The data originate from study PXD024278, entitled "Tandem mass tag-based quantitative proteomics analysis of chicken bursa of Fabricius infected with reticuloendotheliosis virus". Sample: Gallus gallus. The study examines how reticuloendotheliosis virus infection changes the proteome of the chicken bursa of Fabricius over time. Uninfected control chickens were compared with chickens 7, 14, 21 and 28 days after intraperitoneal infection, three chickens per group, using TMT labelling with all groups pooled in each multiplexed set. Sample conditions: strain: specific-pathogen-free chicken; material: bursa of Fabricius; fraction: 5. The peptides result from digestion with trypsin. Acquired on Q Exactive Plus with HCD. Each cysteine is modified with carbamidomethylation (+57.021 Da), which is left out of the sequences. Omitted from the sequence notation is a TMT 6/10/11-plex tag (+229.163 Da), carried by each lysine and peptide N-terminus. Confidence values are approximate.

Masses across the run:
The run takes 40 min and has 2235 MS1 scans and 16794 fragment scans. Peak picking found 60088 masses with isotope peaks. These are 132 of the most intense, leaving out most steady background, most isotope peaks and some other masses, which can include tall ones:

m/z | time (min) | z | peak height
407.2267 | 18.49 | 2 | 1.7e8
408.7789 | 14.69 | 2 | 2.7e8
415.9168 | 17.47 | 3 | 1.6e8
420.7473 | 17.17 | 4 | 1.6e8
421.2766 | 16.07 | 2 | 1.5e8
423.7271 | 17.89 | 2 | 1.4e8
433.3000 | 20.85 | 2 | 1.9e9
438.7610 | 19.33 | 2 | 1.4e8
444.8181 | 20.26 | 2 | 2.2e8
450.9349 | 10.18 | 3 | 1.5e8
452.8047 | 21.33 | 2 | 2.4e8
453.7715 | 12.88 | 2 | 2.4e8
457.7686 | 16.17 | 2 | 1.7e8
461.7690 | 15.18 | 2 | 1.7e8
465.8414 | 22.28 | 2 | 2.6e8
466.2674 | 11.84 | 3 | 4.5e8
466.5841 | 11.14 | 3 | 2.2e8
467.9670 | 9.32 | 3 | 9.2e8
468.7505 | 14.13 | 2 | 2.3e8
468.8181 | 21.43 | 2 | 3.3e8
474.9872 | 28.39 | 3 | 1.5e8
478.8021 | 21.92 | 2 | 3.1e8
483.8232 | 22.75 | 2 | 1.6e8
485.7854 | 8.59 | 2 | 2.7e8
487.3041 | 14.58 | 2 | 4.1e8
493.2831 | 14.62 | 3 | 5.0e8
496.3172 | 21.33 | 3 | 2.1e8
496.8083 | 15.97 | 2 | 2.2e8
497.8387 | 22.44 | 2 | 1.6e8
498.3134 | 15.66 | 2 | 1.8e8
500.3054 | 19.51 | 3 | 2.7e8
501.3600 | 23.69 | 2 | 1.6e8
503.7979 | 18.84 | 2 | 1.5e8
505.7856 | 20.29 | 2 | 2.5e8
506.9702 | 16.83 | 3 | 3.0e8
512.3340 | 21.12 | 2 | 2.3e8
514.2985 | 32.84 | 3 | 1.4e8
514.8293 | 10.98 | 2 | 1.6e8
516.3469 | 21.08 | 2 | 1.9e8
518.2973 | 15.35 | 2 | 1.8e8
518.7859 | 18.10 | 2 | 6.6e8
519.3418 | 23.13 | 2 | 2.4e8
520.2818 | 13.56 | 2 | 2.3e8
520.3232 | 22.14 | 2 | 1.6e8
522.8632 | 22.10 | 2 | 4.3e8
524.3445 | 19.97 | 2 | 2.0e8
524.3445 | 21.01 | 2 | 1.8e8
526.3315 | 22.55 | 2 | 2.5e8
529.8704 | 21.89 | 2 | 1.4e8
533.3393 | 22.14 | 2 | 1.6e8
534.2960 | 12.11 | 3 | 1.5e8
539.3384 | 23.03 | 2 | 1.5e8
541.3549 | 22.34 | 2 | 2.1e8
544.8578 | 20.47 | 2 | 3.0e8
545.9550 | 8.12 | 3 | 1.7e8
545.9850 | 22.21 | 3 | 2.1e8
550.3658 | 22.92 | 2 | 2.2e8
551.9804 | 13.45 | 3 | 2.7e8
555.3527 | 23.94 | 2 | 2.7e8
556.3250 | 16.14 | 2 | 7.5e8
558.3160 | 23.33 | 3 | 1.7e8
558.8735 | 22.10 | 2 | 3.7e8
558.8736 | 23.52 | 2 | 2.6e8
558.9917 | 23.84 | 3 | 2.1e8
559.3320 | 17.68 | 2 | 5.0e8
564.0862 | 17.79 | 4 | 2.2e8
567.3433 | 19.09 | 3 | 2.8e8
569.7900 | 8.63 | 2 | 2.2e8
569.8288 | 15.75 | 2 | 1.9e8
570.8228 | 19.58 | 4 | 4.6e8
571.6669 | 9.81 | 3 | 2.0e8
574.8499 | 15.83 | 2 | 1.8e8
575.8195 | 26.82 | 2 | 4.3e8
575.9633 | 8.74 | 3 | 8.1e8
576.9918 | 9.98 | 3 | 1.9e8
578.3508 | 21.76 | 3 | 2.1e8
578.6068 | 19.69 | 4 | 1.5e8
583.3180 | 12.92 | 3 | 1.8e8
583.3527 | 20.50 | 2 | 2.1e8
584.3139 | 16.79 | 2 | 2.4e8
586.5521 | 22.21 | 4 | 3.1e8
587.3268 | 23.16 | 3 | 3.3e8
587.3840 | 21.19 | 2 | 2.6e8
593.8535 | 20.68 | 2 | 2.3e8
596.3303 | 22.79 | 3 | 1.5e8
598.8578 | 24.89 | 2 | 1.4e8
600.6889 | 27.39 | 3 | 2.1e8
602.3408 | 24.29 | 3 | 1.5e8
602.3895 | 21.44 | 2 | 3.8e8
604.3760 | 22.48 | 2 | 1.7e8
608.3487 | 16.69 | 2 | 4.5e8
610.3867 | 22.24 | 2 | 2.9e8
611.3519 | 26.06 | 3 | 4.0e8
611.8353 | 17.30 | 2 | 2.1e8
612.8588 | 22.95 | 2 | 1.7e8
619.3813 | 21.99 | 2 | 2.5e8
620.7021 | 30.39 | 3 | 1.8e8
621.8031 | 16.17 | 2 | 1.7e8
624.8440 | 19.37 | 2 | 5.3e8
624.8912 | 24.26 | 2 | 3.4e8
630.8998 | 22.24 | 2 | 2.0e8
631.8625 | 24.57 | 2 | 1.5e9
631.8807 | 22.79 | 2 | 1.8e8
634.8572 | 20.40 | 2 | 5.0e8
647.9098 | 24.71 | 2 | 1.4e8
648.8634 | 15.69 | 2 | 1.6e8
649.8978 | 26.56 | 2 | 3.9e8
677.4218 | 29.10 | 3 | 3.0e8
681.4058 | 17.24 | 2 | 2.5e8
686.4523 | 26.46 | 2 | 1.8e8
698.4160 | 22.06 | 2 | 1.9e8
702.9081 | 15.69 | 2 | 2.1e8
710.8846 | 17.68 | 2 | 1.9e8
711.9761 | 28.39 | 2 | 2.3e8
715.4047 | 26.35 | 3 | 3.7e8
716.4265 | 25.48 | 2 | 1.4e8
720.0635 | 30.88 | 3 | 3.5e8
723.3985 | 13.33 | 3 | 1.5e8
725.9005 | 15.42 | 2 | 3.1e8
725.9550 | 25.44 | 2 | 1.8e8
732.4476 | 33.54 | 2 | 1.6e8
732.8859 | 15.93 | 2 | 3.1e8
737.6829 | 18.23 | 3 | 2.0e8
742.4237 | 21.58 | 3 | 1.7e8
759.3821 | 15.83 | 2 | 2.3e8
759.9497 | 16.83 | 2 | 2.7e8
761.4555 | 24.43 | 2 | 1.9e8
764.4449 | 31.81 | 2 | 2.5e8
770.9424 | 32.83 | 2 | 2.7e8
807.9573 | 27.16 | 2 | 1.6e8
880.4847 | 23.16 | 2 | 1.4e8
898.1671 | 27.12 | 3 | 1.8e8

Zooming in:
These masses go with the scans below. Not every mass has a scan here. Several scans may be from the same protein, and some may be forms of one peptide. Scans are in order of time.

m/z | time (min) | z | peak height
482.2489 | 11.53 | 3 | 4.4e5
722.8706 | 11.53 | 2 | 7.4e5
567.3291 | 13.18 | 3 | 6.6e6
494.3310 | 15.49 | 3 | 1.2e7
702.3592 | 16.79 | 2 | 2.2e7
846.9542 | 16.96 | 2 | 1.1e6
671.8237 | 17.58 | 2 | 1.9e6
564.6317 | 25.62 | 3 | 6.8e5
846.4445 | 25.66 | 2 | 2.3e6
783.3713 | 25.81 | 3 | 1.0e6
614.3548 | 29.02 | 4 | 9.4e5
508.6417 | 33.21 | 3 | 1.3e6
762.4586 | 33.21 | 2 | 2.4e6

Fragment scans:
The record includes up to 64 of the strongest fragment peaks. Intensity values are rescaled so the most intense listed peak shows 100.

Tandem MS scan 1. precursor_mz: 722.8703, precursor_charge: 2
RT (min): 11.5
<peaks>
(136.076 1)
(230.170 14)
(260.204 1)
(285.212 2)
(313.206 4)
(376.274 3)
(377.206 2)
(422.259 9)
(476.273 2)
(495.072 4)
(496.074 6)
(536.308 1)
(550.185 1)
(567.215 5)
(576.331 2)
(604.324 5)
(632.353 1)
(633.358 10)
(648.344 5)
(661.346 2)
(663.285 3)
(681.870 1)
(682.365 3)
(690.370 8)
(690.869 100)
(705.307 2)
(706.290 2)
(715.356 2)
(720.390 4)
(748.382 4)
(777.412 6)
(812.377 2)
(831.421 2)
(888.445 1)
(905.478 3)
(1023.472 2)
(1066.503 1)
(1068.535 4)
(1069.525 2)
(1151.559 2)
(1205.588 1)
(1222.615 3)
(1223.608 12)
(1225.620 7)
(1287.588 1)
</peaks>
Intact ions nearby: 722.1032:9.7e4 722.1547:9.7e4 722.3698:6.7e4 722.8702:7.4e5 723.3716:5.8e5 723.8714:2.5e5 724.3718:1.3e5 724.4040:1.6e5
Proposed peptides:
1) M(ox)YQGSPCK: 0.90
From: Carboxypeptidase D (CPD, A0A8V1AK78)
Annotation: 376.274 -> y1, 536.308 -> y2, 633.358 -> y3, 720.390 -> y4, 777.412 -> y5, 905.478 -> y6, 1068.535 -> y7, 377.206 -> b1, 812.377 -> b5, 888.445 -> y6-NH3, 476.273 -> b2-CH4SO, 604.324 -> b3-CH4SO, 661.346 -> b4-CH4SO, 748.382 -> b5-CH4SO, 690.869 -> precursor-CH4SO²⁺, 136.076 -> imm Y, 230.170 -> cleaved tag

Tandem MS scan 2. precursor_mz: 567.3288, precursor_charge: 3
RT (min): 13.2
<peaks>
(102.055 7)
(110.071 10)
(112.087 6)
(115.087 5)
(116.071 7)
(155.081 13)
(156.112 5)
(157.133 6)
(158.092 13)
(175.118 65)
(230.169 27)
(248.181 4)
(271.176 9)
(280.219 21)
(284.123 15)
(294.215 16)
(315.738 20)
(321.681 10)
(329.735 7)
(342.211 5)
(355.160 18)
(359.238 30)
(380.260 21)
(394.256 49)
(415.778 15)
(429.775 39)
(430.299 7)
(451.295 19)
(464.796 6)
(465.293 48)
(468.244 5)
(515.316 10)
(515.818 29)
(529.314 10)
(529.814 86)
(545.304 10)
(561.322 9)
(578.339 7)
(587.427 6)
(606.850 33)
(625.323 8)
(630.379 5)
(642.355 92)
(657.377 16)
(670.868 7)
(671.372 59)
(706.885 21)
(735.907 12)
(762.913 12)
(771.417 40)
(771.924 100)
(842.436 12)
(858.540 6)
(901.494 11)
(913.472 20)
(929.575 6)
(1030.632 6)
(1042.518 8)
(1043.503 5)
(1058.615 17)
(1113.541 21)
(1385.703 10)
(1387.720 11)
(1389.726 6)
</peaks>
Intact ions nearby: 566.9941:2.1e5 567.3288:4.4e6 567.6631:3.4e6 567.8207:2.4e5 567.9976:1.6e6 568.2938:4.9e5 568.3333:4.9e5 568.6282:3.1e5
Proposed peptides:
1) KAEAAEPGEALR: 0.99
From: Carboxypeptidase D (CPD, A0A8V1AK78)
Annotation: 175.118 -> y1, 359.238 -> y3, 545.304 -> y5, 642.355 -> y6, 321.681 -> y6²⁺, 842.436 -> y8, 913.472 -> y9, 1042.518 -> y10, 1113.541 -> y11, 587.427 -> b1, 294.215 -> b1²⁺, 329.735 -> b2²⁺, 394.256 -> b3²⁺, 858.540 -> b4, 429.775 -> b4²⁺, 929.575 -> b5, 465.293 -> b5²⁺, 1058.615 -> b6, 529.814 -> b6²⁺, 578.339 -> b7²⁺, 606.850 -> b8²⁺, 671.372 -> b9²⁺, 706.885 -> b10²⁺, 158.092 -> y1-NH3, 271.176 -> y2-NH3, 342.211 -> y3-NH3, 625.323 -> y6-NH3, 1030.632 -> a6, 561.322 -> precursor-H2O³⁺, 155.081 -> int. PG, 284.123 -> int. EPG, 355.160 -> int. AEPG, 468.244 -> int. PGEAL, 102.055 -> imm E, 112.087 -> imm R-NH3, 230.169 -> cleaved tag

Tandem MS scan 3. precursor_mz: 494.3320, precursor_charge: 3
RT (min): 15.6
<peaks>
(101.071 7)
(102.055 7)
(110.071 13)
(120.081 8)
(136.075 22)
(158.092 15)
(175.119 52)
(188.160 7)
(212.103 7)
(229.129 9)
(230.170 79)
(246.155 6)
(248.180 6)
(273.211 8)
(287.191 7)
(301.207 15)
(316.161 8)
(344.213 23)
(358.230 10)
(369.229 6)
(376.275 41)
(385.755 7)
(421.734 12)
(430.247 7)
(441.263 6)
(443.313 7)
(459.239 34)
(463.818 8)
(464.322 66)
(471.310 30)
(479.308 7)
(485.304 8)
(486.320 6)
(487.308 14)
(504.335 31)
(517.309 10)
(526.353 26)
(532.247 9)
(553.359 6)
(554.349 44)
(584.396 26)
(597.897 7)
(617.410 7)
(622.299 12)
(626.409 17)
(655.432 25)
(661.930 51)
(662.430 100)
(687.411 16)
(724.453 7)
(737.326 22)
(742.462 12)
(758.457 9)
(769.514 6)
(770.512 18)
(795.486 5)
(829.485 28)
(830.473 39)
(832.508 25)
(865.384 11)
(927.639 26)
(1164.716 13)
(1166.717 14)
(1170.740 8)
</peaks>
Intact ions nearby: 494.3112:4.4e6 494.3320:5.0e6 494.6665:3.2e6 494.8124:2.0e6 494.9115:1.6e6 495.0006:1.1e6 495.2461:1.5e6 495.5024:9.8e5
Proposed peptides:
1) GGPLPPKK: 0.60
From: RNA helicase (DDX17, A0A1D5PD32), if the peptide is right
Annotation: 376.275 -> y1, 927.639 -> y4, 464.322 -> y4²⁺, 597.897 -> y7²⁺, 287.191 -> b1, 344.213 -> b2, 441.263 -> b3, 554.349 -> b4, 553.359 -> b7²⁺, 526.353 -> a4, 230.170 -> cleaved tag

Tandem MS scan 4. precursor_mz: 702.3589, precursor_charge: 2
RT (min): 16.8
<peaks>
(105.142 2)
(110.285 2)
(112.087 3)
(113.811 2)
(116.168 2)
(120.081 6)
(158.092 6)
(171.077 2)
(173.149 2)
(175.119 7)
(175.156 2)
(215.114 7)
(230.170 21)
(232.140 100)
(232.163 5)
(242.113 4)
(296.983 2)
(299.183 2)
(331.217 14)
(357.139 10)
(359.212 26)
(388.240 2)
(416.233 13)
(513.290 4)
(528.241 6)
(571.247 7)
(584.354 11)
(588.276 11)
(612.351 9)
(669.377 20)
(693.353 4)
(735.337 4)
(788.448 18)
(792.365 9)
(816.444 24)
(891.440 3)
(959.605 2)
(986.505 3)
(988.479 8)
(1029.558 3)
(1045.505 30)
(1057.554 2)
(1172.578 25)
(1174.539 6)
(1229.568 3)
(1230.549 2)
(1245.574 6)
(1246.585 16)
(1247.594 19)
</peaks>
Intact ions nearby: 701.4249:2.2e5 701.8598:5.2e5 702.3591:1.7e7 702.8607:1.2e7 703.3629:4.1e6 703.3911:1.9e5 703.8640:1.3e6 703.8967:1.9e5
Proposed peptides:
1) EGPVGFP(ox)GADGR: 0.70
From: Collagen alpha-2(I) chain (COL1A2, P02467), if the peptide is right
Annotation: 175.119 -> y1, 232.140 -> y2, 588.276 -> y6, 735.337 -> y7, 792.365 -> y8, 891.440 -> y9, 988.479 -> y10, 1045.505 -> y11, 359.212 -> b1, 416.233 -> b2, 513.290 -> b3, 612.351 -> b4, 669.377 -> b5, 816.444 -> b6, 986.505 -> b8, 1057.554 -> b9, 1172.578 -> b10, 158.092 -> y1-NH3, 215.114 -> y2-NH3, 571.247 -> y6-NH3, 331.217 -> a1, 388.240 -> a2, 788.448 -> a6, 1029.558 -> a9, 693.353 -> precursor-H2O²⁺, 171.077 -> int. P(ox)G, 242.113 -> int. P(ox)GA, 357.139 -> int. P(ox)GAD, 112.087 -> imm R-NH3, 120.081 -> imm F, 230.170 -> cleaved tag

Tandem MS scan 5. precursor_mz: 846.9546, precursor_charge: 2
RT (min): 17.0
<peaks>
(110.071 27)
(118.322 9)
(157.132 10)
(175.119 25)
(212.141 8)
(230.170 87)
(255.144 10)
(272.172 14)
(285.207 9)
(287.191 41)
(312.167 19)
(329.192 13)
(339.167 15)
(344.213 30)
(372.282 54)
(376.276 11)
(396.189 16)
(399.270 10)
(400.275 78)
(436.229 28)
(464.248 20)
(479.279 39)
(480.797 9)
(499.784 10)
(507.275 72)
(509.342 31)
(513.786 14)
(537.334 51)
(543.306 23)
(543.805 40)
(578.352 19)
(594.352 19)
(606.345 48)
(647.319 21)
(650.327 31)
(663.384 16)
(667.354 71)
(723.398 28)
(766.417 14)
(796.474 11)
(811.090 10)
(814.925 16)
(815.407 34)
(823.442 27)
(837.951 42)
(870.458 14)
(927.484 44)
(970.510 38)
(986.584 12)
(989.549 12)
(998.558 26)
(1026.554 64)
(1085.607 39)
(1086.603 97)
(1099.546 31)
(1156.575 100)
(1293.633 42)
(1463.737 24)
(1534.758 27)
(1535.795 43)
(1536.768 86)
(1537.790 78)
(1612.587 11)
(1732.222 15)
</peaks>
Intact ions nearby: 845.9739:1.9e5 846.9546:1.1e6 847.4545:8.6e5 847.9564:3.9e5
Proposed peptides:
1) GLHGEFGVP(ox)GPAGPR: 0.65
From: Collagen alpha-2(I) chain (COL1A2, P02467), if the peptide is right
Annotation: 175.119 -> y1, 272.172 -> y2, 329.192 -> y3, 667.354 -> y7, 766.417 -> y8, 823.442 -> y9, 970.510 -> y10, 1099.546 -> y11, 1156.575 -> y12, 1293.633 -> y13, 647.319 -> y13²⁺, 287.191 -> b1, 400.275 -> b2, 537.334 -> b3, 594.352 -> b4, 723.398 -> b5, 870.458 -> b6, 927.484 -> b7, 464.248 -> b7²⁺, 1026.554 -> b8, 513.786 -> b8²⁺, 255.144 -> y2-NH3, 312.167 -> y3-NH3, 650.327 -> y7-NH3, 372.282 -> a2, 509.342 -> a3, 998.558 -> a8, 837.951 -> precursor-H2O²⁺, 339.167 -> int. P(ox)GPA, 396.189 -> int. P(ox)GPAG, 110.071 -> imm H, 230.170 -> cleaved tag

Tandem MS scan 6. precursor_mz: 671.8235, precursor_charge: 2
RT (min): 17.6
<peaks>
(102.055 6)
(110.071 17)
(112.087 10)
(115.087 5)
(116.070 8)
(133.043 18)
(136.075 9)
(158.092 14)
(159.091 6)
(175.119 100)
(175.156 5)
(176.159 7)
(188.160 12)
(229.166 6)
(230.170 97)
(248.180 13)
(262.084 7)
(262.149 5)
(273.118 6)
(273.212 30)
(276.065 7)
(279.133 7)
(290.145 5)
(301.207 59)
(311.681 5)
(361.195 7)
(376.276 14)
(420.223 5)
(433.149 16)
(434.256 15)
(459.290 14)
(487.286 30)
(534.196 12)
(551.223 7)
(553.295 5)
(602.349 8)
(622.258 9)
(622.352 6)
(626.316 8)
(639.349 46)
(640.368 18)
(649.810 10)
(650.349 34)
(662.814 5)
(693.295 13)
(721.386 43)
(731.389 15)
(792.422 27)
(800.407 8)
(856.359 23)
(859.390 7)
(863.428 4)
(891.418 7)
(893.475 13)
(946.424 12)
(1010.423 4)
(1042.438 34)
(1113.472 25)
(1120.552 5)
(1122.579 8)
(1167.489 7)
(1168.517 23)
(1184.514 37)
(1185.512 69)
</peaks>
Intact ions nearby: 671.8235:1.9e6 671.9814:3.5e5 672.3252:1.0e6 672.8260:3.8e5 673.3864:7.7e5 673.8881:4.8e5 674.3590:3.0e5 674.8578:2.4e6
Proposed peptides:
1) AWYAATCDR: 0.99
From: B-cell linker protein (BLNK, Q9YGC1)
Annotation: 175.119 -> y1, 290.145 -> y2, 551.223 -> y4, 622.258 -> y5, 693.295 -> y6, 856.359 -> y7, 1042.438 -> y8, 301.207 -> b1, 487.286 -> b2, 650.349 -> b3, 721.386 -> b4, 792.422 -> b5, 893.475 -> b6, 1168.517 -> b8, 158.092 -> y1-NH3, 273.118 -> y2-NH3, 433.149 -> y3-NH3, 534.196 -> y4-NH3, 273.212 -> a1, 459.290 -> a2, 622.352 -> a3, 662.814 -> precursor-H2O²⁺, 262.084 -> int. TC, 276.065 -> int. CD, 112.087 -> imm R-NH3, 133.043 -> imm C(cam), 136.075 -> imm Y, 159.091 -> imm W, 230.170 -> cleaved tag

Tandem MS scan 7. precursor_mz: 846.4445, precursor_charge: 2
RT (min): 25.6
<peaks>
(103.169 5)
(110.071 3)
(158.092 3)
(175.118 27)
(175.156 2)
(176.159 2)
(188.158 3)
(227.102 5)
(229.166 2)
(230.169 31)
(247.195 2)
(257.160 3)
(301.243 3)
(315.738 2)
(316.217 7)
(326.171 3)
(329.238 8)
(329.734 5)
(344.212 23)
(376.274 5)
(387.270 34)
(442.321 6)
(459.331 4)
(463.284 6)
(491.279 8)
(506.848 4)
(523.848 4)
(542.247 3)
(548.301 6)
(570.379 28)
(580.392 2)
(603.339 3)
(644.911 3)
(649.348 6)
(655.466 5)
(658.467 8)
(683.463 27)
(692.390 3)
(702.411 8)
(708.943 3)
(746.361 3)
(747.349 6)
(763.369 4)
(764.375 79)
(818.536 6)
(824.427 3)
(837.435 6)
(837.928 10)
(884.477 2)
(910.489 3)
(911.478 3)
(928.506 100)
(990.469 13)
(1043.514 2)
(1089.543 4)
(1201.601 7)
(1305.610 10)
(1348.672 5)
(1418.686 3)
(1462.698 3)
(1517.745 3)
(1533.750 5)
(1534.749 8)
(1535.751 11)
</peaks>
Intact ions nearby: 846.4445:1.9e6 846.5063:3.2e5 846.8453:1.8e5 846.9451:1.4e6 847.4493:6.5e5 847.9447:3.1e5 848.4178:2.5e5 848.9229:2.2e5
Proposed peptides:
1) NFGTDPEVTDLVR: 0.99
From: Carboxypeptidase D (CPD, A0A8V1AK78)
Annotation: 175.118 -> y1, 387.270 -> y3, 603.339 -> y5, 702.411 -> y6, 928.506 -> y8, 1201.601 -> y11, 1348.672 -> y12, 344.212 -> b1, 491.279 -> b2, 548.301 -> b3, 649.348 -> b4, 764.375 -> b5, 990.469 -> b7, 1089.543 -> b8, 1305.610 -> b10, 1418.686 -> b11, 158.092 -> y1-NH3, 257.160 -> y2-NH3, 910.489 -> y8-H2O, 911.478 -> y8-NH3, 746.361 -> b5-H2O, 747.349 -> b5-NH3, 316.217 -> a1, 463.284 -> a2, 837.435 -> precursor-H2O²⁺, 837.928 -> precursor-NH3²⁺, 227.102 -> int. PE, 326.171 -> int. PEV, 542.247 -> int. PEVTD, 230.169 -> cleaved tag

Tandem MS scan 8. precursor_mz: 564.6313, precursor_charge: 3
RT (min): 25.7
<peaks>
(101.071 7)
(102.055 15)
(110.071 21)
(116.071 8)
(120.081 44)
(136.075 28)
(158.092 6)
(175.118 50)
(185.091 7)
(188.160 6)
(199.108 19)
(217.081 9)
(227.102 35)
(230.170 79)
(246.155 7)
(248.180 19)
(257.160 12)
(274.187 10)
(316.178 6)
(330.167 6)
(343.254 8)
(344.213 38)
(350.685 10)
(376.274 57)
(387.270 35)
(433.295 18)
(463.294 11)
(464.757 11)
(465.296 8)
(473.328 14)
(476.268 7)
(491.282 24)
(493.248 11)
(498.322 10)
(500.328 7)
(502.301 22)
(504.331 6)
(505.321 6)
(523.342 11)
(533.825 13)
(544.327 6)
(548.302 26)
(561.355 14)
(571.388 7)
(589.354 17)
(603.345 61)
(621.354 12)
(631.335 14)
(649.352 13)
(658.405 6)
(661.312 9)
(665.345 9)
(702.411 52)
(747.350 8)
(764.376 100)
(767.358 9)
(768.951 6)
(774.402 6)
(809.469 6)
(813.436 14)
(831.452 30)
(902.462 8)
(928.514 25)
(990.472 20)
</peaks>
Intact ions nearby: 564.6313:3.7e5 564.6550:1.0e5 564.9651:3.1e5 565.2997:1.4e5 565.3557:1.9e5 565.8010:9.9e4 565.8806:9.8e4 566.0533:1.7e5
The same neutral mass as scan 7, in a different charge state and at about the same time. Recurring here: that scan's b4, b5, b7, y1, y3, y5, y6 and y8.
Proposed peptides:
1) NFGTDPEVTDLVR: 0.99
From: Carboxypeptidase D (CPD, A0A8V1AK78)
Annotation: 175.118 -> y1, 274.187 -> y2, 387.270 -> y3, 502.301 -> y4, 603.345 -> y5, 702.411 -> y6, 831.452 -> y7, 928.514 -> y8, 464.757 -> y8²⁺, 344.213 -> b1, 491.282 -> b2, 548.302 -> b3, 649.352 -> b4, 764.376 -> b5, 990.472 -> b7, 158.092 -> y1-NH3, 257.160 -> y2-NH3, 813.436 -> y7-H2O, 631.335 -> b4-H2O, 747.350 -> b5-NH3, 621.354 -> a4, 199.108 -> int. PE-CO, 217.081 -> int. TD, 227.102 -> int. PE, 330.167 -> int. EVT, 102.055 -> imm E, 120.081 -> imm F, 230.170 -> cleaved tag

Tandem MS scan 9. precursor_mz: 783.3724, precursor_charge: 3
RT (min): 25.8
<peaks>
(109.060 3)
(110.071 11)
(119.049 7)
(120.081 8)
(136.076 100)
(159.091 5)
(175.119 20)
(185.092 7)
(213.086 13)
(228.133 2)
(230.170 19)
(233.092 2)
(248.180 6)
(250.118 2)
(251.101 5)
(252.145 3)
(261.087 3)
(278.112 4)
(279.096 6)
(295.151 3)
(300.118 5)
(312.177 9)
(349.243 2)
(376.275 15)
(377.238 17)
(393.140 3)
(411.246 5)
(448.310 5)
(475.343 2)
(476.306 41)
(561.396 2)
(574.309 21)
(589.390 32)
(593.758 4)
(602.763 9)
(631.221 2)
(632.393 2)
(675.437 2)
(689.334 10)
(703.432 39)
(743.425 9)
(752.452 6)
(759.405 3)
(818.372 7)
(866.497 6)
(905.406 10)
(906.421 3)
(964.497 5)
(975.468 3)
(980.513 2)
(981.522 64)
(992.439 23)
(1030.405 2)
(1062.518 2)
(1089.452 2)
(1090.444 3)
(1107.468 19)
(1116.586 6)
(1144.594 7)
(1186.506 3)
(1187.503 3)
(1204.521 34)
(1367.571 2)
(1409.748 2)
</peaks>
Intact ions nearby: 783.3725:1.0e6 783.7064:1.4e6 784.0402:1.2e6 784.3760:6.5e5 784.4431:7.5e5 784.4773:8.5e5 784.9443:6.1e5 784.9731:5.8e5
Proposed peptides:
1) FVINYDYPN(deam)SSEDYVHR: 0.99
From: RNA helicase (DDX17, A0A1D5PD32)
Annotation: 175.119 -> y1, 312.177 -> y2, 411.246 -> y3, 574.309 -> y4, 689.334 -> y5, 818.372 -> y6, 905.406 -> y7, 992.439 -> y8, 1107.468 -> y9, 1204.521 -> y10, 602.763 -> y10²⁺, 1367.571 -> y11, 377.238 -> b1, 476.306 -> b2, 589.390 -> b3, 703.432 -> b4, 866.497 -> b5, 981.522 -> b6, 1144.594 -> b7, 295.151 -> y2-NH3, 1089.452 -> y9-H2O, 1090.444 -> y9-NH3, 1186.506 -> y10-H2O, 1187.503 -> y10-NH3, 593.758 -> y10-H2O²⁺, 964.497 -> b6-NH3, 349.243 -> a1, 448.310 -> a2, 561.396 -> a3, 675.437 -> a4, 1116.586 -> a7, 185.092 -> int. PN(deam)-CO, 213.086 -> int. PN(deam), 228.133 -> int. IN, 250.118 -> int. NY-CO, 251.101 -> int. YD-CO, 278.112 -> int. NY, 279.096 -> int. YD, 300.118 -> int. PN(deam)S, 393.140 -> int. NYD, 631.221 -> int. PN(deam)SSED, 110.071 -> imm H, 120.081 -> imm F, 136.076 -> imm Y, 230.170 -> cleaved tag

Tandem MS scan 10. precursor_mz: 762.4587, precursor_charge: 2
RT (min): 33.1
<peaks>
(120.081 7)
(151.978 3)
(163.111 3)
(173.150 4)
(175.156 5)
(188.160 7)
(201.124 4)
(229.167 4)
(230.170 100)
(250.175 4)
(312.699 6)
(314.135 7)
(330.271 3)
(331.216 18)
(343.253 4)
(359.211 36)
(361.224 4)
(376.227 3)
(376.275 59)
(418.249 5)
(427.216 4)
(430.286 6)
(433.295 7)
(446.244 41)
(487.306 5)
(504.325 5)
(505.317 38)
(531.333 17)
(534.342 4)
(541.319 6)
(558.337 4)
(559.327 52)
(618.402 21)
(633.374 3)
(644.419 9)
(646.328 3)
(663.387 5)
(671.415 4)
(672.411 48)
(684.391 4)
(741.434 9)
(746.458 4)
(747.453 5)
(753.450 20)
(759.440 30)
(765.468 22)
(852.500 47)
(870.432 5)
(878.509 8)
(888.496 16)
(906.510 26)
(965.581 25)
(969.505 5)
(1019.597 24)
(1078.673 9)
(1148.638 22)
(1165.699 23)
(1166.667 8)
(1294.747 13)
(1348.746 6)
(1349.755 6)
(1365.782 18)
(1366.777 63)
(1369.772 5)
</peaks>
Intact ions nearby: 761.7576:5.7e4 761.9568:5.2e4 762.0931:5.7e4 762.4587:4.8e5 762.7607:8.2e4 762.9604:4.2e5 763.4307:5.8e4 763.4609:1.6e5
Proposed peptides:
1) ESLLSFIEK: 0.99
From: Carboxypeptidase D (CPD, A0A8V1AK78)
Annotation: 376.275 -> y1, 505.317 -> y2, 618.402 -> y3, 765.468 -> y4, 852.500 -> y5, 965.581 -> y6, 1078.673 -> y7, 1165.699 -> y8, 359.211 -> b1, 446.244 -> b2, 559.327 -> b3, 672.411 -> b4, 759.440 -> b5, 906.510 -> b6, 1019.597 -> b7, 1148.638 -> b8, 487.306 -> y2-H2O, 747.453 -> y4-H2O, 541.319 -> b3-H2O, 741.434 -> b5-H2O, 888.496 -> b6-H2O, 331.216 -> a1, 418.249 -> a2, 531.333 -> a3, 644.419 -> a4, 753.450 -> precursor-H2O²⁺, 201.124 -> int. SL, 120.081 -> imm F, 230.170 -> cleaved tag

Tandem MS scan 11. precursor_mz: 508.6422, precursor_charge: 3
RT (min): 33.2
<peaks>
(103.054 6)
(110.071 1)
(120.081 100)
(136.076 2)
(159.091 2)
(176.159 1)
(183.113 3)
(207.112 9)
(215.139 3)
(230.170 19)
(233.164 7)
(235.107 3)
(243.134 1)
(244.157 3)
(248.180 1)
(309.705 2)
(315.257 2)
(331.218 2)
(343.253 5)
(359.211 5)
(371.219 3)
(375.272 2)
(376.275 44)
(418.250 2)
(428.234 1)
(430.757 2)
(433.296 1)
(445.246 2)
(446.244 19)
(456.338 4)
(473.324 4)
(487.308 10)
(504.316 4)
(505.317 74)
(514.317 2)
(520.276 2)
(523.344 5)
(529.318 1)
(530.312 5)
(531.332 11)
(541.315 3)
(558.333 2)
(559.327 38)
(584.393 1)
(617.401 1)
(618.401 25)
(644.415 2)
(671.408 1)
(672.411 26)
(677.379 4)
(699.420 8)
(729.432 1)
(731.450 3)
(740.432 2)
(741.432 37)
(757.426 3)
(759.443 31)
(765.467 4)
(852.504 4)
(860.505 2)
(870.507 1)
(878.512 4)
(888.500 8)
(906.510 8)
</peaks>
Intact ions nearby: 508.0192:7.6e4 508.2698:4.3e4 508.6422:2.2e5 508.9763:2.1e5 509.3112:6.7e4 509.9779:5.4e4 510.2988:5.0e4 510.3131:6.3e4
The same neutral mass as scan 10, in a different charge state and at about the same time. Shared peaks include scan 10's b4, b5, b6, y1, y2, y3, y4 and y5.
Proposed peptides:
1) ESLLSFIEK: 0.99
From: Carboxypeptidase D (CPD, A0A8V1AK78)
Annotation: 376.275 -> y1, 505.317 -> y2, 618.401 -> y3, 309.705 -> y3²⁺, 765.467 -> y4, 852.504 -> y5, 359.211 -> b1, 446.244 -> b2, 559.327 -> b3, 672.411 -> b4, 759.443 -> b5, 906.510 -> b6, 487.308 -> y2-H2O, 244.157 -> y2-H2O²⁺, 428.234 -> b2-H2O, 541.315 -> b3-H2O, 741.432 -> b5-H2O, 888.500 -> b6-H2O, 331.218 -> a1, 418.250 -> a2, 531.332 -> a3, 644.415 -> a4, 731.450 -> a5, 878.512 -> a6, 207.112 -> int. SF-CO, 215.139 -> int. IE-CO, 235.107 -> int. SF, 243.134 -> int. IE, 120.081 -> imm F, 230.170 -> cleaved tag

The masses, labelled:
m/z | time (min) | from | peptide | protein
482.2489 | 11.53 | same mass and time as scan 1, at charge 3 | M(ox)YQGSPCK | CPD
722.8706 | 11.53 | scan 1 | M(ox)YQGSPCK | CPD
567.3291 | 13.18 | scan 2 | KAEAAEPGEALR | CPD
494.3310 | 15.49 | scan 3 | GGPLPPKK (uncertain) | DDX17, if the peptide is right
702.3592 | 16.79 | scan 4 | EGPVGFP(ox)GADGR (uncertain) | COL1A2, if the peptide is right
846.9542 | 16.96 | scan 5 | GLHGEFGVP(ox)GPAGPR (uncertain) | COL1A2, if the peptide is right
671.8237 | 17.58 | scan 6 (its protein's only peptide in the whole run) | AWYAATCDR | BLNK (rests on one peptide)
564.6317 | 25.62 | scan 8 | NFGTDPEVTDLVR | CPD
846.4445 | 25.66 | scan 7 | NFGTDPEVTDLVR | CPD
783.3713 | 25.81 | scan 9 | FVINYDYPN(deam)SSEDYVHR | DDX17
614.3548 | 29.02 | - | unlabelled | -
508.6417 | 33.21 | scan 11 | ESLLSFIEK | CPD
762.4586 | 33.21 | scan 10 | ESLLSFIEK | CPD

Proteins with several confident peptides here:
- Scans 1, 2, 7, 8, 10 and 11: 4 peptides of Carboxypeptidase D (CPD, A0A8V1AK78). These scans cover residues 35-46, 345-353, 564-576 and 694-701 of its 1360 residues.